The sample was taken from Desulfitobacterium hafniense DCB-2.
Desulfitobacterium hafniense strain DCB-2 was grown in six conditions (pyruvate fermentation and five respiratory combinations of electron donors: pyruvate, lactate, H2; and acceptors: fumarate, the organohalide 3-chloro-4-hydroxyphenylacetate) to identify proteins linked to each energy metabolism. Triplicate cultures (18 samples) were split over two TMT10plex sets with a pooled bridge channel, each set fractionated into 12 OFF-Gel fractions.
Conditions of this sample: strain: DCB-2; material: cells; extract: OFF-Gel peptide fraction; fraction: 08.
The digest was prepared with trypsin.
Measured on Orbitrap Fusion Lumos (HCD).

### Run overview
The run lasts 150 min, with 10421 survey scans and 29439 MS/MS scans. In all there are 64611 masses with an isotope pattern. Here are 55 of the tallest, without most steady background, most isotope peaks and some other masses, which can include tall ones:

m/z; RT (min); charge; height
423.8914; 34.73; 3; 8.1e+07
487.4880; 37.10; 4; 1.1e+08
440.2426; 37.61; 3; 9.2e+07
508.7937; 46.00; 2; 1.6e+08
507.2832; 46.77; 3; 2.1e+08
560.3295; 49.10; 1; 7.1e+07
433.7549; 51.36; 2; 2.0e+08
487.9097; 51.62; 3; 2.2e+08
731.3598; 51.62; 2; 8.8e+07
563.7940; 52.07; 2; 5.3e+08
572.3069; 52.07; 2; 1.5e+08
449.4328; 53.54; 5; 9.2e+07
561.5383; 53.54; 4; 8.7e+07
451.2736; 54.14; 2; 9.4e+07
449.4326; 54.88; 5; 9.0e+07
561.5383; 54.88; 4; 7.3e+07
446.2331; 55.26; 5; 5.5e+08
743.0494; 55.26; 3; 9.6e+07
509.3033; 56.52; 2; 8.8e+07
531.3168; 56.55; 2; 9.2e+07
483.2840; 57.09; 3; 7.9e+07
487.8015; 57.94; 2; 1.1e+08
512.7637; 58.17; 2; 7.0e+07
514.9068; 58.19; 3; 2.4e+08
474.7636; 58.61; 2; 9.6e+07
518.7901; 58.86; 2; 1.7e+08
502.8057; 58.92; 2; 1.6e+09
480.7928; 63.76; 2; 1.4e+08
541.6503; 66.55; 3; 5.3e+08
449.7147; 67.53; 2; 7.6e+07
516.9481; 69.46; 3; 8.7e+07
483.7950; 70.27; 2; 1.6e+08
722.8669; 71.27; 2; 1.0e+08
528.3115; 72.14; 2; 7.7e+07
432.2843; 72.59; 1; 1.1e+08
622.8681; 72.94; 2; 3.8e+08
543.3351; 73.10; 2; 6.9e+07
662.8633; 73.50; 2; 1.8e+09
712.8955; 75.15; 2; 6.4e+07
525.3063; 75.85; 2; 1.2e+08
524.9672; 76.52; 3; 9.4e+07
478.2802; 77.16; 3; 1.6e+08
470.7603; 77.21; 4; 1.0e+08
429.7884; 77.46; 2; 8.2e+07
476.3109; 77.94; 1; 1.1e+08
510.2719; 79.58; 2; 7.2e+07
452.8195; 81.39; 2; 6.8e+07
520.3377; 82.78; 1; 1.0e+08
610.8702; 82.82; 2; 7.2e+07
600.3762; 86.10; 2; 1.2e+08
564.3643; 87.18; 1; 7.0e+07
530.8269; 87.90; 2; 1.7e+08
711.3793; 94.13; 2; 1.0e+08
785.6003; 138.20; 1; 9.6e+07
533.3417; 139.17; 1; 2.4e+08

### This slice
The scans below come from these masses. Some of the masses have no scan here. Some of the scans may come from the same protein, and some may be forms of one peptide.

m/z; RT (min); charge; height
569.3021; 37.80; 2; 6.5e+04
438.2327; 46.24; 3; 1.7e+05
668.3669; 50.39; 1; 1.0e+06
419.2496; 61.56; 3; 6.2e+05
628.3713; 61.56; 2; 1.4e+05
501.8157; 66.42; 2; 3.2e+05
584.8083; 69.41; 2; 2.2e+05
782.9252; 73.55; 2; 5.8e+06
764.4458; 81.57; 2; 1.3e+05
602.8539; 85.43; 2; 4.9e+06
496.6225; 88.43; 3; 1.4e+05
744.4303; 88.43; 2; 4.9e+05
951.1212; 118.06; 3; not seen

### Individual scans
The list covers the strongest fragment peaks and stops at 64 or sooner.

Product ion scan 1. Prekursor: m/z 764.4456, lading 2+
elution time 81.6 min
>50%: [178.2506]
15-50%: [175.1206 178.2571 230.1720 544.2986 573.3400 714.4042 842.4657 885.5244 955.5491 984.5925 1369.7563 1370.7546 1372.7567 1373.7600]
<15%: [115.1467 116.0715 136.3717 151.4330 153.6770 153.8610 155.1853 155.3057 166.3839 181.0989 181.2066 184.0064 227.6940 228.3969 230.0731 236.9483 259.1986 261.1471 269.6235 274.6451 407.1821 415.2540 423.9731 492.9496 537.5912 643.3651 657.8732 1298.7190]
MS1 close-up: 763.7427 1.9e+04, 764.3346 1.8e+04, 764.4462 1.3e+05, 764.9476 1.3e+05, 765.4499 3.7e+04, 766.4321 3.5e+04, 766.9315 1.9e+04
Candidate sequences:
#1 [TMT6plex]-GGAEVAQLPTLSR, probability 0.99
From: Beta-lactamase domain protein (Dhaf_2788, B8FX93)
Annotation:
- 175.1206: y(1) +R
- 573.3400: y(5)
- 885.5244: y(8) +AQL
- 984.5925: y(9) +V
- 415.2540: b(3) +[TMT6plex]-GGA
- 544.2986: b(4) +E
- 643.3651: b(5) +V
- 714.4042: b(6) +A
- 842.4657: b(7) +Q
- 955.5491: b(8) +L
- 259.1986: a(1)
- 230.1720: whole tag

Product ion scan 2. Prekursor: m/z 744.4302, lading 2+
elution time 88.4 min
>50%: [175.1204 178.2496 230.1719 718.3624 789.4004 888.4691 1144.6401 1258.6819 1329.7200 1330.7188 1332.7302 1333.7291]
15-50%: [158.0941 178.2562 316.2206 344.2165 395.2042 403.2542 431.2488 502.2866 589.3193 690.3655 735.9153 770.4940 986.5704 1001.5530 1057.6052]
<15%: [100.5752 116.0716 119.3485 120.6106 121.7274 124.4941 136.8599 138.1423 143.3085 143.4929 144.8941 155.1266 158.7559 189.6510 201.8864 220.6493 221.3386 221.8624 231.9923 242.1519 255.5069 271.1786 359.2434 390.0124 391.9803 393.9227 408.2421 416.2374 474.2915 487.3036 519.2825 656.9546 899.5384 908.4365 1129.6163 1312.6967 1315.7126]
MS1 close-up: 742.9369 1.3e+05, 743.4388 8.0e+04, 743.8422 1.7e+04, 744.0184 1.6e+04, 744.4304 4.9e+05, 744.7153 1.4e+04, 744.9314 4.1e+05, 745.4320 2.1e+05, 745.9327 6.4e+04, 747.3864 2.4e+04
Candidate sequences:
#1 [TMT6plex]-NSASEAVLQALR, probability 0.99
From: Flavodoxin-like fold domain-containing protein (Dhaf_2133, B8FS31)
Annotation:
- 175.1204: y(1) +R
- 359.2434: y(3) +AL
- 487.3036: y(4) +Q
- 770.4940: y(7) +AVL
- 899.5384: y(8) +E
- 986.5704: y(9) +S
- 1057.6052: y(10) +A
- 1144.6401: y(11) +S
- 344.2165: b(1) +[TMT6plex]-N
- 431.2488: b(2) +S
- 502.2866: b(3) +A
- 589.3193: b(4) +S
- 718.3624: b(5) +E
- 789.4004: b(6) +A
- 888.4691: b(7) +V
- 1001.5530: b(8) +L
- 1129.6163: b(9) +Q
- 158.0941: y(1)-NH3
- 271.1786: y(2)-NH3
- 316.2206: a(1)
- 403.2542: a(2)
- 474.2915: a(3)
- 690.3655: a(5)
- 735.9153: p-NH3²⁺
- 242.1519: internal LQ
- 230.1719: whole tag

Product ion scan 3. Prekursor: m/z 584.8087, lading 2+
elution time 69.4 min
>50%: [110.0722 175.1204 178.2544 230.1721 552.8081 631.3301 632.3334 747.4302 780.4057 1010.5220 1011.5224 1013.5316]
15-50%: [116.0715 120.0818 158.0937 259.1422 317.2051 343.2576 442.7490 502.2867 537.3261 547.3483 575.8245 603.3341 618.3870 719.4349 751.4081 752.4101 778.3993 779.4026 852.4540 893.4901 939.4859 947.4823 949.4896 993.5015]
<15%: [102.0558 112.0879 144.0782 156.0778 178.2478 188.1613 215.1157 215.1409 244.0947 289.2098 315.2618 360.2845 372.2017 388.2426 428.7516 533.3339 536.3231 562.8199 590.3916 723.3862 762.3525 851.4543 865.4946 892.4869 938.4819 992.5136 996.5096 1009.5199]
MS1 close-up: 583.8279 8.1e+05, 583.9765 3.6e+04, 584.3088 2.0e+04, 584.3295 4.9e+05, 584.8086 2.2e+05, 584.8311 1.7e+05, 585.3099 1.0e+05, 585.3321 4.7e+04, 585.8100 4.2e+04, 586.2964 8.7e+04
Candidate sequences: no reliable match

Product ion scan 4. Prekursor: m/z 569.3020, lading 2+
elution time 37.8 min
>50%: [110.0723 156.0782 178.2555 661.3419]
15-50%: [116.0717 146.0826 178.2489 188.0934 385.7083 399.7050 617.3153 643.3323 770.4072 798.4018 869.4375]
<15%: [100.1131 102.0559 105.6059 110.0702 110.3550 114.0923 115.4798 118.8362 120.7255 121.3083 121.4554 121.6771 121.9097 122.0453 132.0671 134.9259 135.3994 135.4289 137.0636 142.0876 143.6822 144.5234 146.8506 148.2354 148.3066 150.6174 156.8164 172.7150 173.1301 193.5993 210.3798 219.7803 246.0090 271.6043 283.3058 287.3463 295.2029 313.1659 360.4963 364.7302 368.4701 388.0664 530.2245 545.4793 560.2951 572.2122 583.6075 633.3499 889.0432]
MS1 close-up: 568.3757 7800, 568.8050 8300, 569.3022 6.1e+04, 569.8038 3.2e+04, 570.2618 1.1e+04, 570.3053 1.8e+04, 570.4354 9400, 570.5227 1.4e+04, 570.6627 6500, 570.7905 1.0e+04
Candidate sequences:
#1 [TMT6plex]-ENSTHALH, probability 0.95
From: Recombinase RmuC (Dhaf_3231, B8G1J7)
Annotation:
- 156.0782: y(1) +H
- 560.2951: b(3) +[TMT6plex]-ENS
- 661.3419: b(4) +T
- 798.4018: b(5) +H
- 399.7050: b(5)²⁺
- 869.4375: b(6) +A
- 643.3323: b(4)-H2O
- 633.3499: a(4)
- 770.4072: a(5)
- 102.0559: imm(E)
- 110.0723: imm(H)

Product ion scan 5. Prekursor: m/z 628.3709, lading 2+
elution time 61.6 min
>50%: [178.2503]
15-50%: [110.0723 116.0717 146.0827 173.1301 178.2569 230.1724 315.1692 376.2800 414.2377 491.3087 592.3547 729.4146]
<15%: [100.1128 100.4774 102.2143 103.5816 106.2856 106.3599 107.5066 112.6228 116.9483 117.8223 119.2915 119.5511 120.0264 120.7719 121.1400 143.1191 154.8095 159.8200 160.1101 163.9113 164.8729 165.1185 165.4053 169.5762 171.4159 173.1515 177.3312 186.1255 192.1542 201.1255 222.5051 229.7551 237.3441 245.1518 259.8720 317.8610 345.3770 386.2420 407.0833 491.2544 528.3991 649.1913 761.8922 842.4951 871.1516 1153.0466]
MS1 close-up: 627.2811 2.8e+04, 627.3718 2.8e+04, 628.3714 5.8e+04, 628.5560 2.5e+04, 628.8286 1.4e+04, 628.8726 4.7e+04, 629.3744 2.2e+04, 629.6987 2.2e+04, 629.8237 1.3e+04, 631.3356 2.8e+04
Candidate sequences:
#1 SINVLHTDK[TMT6plex], probability 0.99
From: Endoribonuclease L-PSP (Dhaf_1323, B8G261)
Annotation:
- 376.2800: y(1) +K[TMT6plex]
- 491.3087: y(2) +D
- 592.3547: y(3) +T
- 729.4146: y(4) +H
- 842.4951: y(5) +L
- 201.1255: b(2) +SI
- 315.1692: b(3) +N
- 414.2377: b(4) +V
- 173.1301: a(2)
- 386.2420: a(4)
- 110.0723: imm(H)
- 230.1724: whole tag

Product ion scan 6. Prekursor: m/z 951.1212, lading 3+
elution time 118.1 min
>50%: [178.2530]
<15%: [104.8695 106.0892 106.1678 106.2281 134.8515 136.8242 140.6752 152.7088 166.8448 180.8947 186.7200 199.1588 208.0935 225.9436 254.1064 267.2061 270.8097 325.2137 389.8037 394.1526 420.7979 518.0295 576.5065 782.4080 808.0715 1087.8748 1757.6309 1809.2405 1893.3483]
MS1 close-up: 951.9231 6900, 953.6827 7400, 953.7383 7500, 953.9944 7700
Candidate sequences: no confident match

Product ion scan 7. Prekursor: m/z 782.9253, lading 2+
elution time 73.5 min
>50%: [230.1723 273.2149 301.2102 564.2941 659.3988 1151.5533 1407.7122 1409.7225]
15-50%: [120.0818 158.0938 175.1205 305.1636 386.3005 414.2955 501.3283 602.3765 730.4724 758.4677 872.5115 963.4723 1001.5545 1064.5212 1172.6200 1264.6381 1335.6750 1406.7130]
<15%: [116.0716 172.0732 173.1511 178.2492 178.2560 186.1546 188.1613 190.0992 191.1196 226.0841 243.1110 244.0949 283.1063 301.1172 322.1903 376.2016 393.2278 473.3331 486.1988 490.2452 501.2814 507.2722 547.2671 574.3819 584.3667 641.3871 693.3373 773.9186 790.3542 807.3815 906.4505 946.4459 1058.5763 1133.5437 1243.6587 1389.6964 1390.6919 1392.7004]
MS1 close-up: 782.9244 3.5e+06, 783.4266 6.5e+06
Candidate sequences:
#1 [TMT6plex]-ALSTGVNEGNAFR, probability 0.99
From: Uncharacterized protein (Dhaf_0247, B8G0P6)
Annotation:
- 175.1205: y(1) +R
- 322.1903: y(2) +F
- 393.2278: y(3) +A
- 507.2722: y(4) +N
- 564.2941: y(5) +G
- 693.3373: y(6) +E
- 807.3815: y(7) +N
- 906.4505: y(8) +V
- 963.4723: y(9) +G
- 1064.5212: y(10) +T
- 1151.5533: y(11) +S
- 1264.6381: y(12) +L
- 301.2102: b(1) +[TMT6plex]-A
- 414.2955: b(2) +L
- 501.3283: b(3) +S
- 602.3765: b(4) +T
- 659.3988: b(5) +G
- 758.4677: b(6) +V
- 872.5115: b(7) +N
- 1001.5545: b(8) +E
- 1058.5763: b(9) +G
- 1172.6200: b(10) +N
- 1243.6587: b(11) +A
- 158.0938: y(1)-NH3
- 305.1636: y(2)-NH3
- 376.2016: y(3)-NH3
- 490.2452: y(4)-NH3
- 547.2671: y(5)-NH3
- 790.3542: y(7)-NH3
- 946.4459: y(9)-NH3
- 1133.5437: y(11)-H2O
- 584.3667: b(4)-H2O
- 641.3871: b(5)-H2O
- 273.2149: a(1)
- 386.3005: a(2)
- 473.3331: a(3)
- 574.3819: a(4)
- 730.4724: a(6)
- 773.9186: p-H2O²⁺
- 172.0732: internal GN
- 226.0841: internal NE-H2O
- 243.1110: internal GNA
- 244.0949: internal NE
- 283.1063: internal NEG-H2O
- 301.1172: internal NEG
- 120.0818: imm(F)
- 230.1723: whole tag

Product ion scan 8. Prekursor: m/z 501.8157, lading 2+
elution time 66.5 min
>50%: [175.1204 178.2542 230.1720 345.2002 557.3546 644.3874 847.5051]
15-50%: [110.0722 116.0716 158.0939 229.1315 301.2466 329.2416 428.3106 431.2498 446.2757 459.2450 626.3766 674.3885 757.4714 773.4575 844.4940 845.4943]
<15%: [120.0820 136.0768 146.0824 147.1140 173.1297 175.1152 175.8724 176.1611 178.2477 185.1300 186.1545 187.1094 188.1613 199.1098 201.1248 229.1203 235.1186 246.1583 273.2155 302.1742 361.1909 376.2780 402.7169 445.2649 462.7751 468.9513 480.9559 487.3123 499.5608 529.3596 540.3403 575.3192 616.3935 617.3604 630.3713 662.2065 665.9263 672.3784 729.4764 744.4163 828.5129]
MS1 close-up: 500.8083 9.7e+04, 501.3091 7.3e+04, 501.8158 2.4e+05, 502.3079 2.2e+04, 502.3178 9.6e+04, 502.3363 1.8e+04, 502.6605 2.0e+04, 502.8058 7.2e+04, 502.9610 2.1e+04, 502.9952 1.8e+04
Candidate sequences:
#1 [TMT6plex]-VVESIAR, probability 0.98
From: GTP cyclohydrolase 1 (folE, B8FUX4)
Annotation:
- 175.1204: y(1) +R
- 246.1583: y(2) +A
- 446.2757: y(4) +SI
- 575.3192: y(5) +E
- 674.3885: y(6) +V
- 329.2416: b(1) +[TMT6plex]-V
- 428.3106: b(2) +V
- 557.3546: b(3) +E
- 644.3874: b(4) +S
- 757.4714: b(5) +I
- 828.5129: b(6) +A
- 158.0939: y(1)-NH3
- 229.1315: y(2)-NH3
- 626.3766: b(4)-H2O
- 301.2466: a(1)
- 529.3596: a(3)
- 616.3935: a(4)
- 729.4764: a(5)
- 230.1720: whole tag

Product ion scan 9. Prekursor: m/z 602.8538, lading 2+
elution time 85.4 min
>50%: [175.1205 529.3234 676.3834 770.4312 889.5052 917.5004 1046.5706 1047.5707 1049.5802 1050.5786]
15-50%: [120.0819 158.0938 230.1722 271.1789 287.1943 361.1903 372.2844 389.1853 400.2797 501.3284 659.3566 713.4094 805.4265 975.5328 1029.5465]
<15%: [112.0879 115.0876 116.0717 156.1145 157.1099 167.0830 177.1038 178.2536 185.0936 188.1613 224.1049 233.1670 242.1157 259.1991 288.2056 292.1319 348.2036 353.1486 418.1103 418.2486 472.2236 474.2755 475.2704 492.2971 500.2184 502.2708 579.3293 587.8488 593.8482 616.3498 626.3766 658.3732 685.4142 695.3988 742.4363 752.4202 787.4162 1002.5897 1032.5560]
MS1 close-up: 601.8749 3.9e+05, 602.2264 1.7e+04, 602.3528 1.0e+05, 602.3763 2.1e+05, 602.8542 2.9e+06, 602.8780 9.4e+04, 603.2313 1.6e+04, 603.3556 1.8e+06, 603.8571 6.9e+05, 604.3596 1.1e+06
Candidate sequences:
#1 [TMT6plex]-GIEPSGFLR, probability 0.99
From: Peptidase M42 family protein (Dhaf_2768, B8FX73)
Annotation:
- 175.1205: y(1) +R
- 288.2056: y(2) +L
- 492.2971: y(4) +GF
- 579.3293: y(5) +S
- 676.3834: y(6) +P
- 805.4265: y(7) +E
- 287.1943: b(1) +[TMT6plex]-G
- 400.2797: b(2) +I
- 529.3234: b(3) +E
- 626.3766: b(4) +P
- 713.4094: b(5) +S
- 770.4312: b(6) +G
- 917.5004: b(7) +F
- 157.1099: y(1)-H2O
- 158.0938: y(1)-NH3
- 271.1789: y(2)-NH3
- 418.2486: y(3)-NH3
- 475.2704: y(4)-NH3
- 658.3732: y(6)-H2O
- 659.3566: y(6)-NH3
- 787.4162: y(7)-H2O
- 695.3988: b(5)-H2O
- 752.4202: b(6)-H2O
- 259.1991: a(1)
- 372.2844: a(2)
- 501.3284: a(3)
- 685.4142: a(5)
- 742.4363: a(6)
- 889.5052: a(7)
- 593.8482: p-H2O²⁺
- 167.0830: internal PS-H2O
- 185.0936: internal PS
- 224.1049: internal PSG-H2O
- 242.1157: internal PSG
- 292.1319: internal SGF
- 389.1853: internal PSGF
- 502.2708: internal PSGFL
- 112.0879: imm(R-NH3)
- 120.0819: imm(F)
- 230.1722: whole tag

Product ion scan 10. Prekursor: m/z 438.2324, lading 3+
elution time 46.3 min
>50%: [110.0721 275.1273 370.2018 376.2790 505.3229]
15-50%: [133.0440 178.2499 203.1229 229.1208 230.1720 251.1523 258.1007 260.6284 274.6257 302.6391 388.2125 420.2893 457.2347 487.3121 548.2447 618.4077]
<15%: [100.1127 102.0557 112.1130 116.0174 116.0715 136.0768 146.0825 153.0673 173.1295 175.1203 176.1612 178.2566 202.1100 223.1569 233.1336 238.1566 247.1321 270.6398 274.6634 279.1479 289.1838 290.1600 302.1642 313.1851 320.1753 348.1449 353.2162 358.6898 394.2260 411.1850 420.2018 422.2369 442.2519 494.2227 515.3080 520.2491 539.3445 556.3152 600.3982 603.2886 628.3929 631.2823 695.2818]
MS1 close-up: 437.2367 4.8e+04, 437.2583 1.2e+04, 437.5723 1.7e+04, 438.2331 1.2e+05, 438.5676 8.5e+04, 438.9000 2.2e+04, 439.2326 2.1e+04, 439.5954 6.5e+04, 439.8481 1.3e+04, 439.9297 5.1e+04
Candidate sequences:
#1 HHLC[Carbamidomethyl]M[Oxidation]IEK[TMT6plex], probability 0.99
From: Transcriptional regulator, LysR family (Dhaf_4911, B8G0G9)
Annotation:
- 376.2790: y(1) +K[TMT6plex]
- 505.3229: y(2) +E
- 618.4077: y(3) +I
- 275.1273: b(2) +HH
- 388.2125: b(3) +L
- 548.2447: b(4) +C[Carbamidomethyl]
- 274.6257: b(4)²⁺
- 695.2818: b(5) +M[Oxidation]
- 348.1449: b(5)²⁺
- 487.3121: y(2)-H2O
- 600.3982: y(3)-H2O
- 370.2018: b(3)-H2O
- 631.2823: b(5)-CH4SO
- 247.1321: a(2)
- 520.2491: a(4)
- 223.1569: internal HL-CO
- 251.1523: internal HL
- 411.1850: internal HLC[Carbamidomethyl]
- 102.0557: imm(E)
- 110.0721: imm(H)
- 133.0440: imm(C(cam))
- 230.1720: whole tag

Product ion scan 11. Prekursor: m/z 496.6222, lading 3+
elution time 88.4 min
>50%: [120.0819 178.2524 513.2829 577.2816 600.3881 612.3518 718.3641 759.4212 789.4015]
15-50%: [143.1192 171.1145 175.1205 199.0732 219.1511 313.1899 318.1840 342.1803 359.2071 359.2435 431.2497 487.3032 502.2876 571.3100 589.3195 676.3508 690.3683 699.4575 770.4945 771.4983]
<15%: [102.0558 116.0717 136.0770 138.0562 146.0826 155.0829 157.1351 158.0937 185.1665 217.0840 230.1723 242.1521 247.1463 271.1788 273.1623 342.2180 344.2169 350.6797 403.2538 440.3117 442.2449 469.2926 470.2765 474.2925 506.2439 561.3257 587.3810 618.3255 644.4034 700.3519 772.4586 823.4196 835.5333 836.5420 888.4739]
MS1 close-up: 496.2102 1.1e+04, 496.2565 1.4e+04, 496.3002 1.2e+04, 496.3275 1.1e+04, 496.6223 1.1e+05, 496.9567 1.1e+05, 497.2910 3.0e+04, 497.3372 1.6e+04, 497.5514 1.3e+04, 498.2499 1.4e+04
The same neutral mass as scan 2, at another charge and at about the same time. Shared peaks include that scan's b(4), b(5), b(6), b(7), y(1), y(3), y(4) and y(7).
Candidate sequences:
#1 [TMT6plex]-NSASEAVLQALR, probability 0.99
From: Flavodoxin-like fold domain-containing protein (Dhaf_2133, B8FS31)
Annotation:
- 175.1205: y(1) +R
- 359.2435: y(3) +AL
- 487.3032: y(4) +Q
- 600.3881: y(5) +L
- 699.4575: y(6) +V
- 770.4945: y(7) +A
- 344.2169: b(1) +[TMT6plex]-N
- 431.2497: b(2) +S
- 502.2876: b(3) +A
- 589.3195: b(4) +S
- 718.3641: b(5) +E
- 789.4015: b(6) +A
- 888.4739: b(7) +V
- 158.0937: y(1)-NH3
- 271.1788: y(2)-NH3
- 342.2180: y(3)-NH3
- 469.2926: y(4)-H2O
- 470.2765: y(4)-NH3
- 571.3100: b(4)-H2O
- 700.3519: b(5)-H2O
- 403.2538: a(2)
- 474.2925: a(3)
- 561.3257: a(4)
- 690.3683: a(5)
- 313.1899: internal LQA
- 102.0558: imm(E)
- 230.1723: whole tag
- 771.4983: y(7)+i

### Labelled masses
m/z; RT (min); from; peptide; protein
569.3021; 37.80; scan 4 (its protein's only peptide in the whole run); [TMT6plex]-ENSTHALH; Recombinase RmuC (B8G1J7) (rests on one peptide)
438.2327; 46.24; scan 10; HHLC[Carbamidomethyl]M[Oxidation]IEK[TMT6plex]; Transcriptional regulator, LysR family (B8G0G9)
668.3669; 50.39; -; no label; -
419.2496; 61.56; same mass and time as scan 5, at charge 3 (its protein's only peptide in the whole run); SINVLHTDK[TMT6plex]; Endoribonuclease L-PSP (B8G261) (rests on one peptide)
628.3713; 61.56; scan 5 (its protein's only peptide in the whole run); SINVLHTDK[TMT6plex]; Endoribonuclease L-PSP (B8G261) (rests on one peptide)
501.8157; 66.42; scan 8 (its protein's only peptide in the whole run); [TMT6plex]-VVESIAR; folE (rests on one peptide)
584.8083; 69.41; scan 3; no label; -
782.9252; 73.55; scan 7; [TMT6plex]-ALSTGVNEGNAFR; Uncharacterized protein (B8G0P6)
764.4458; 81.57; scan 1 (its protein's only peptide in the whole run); [TMT6plex]-GGAEVAQLPTLSR; Beta-lactamase domain protein (B8FX93) (rests on one peptide)
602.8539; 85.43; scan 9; [TMT6plex]-GIEPSGFLR; Peptidase M42 family protein (B8FX73)
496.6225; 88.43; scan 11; [TMT6plex]-NSASEAVLQALR; Flavodoxin-like fold domain-containing protein (B8FS31)
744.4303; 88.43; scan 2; [TMT6plex]-NSASEAVLQALR; Flavodoxin-like fold domain-containing protein (B8FS31)
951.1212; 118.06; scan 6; no label; -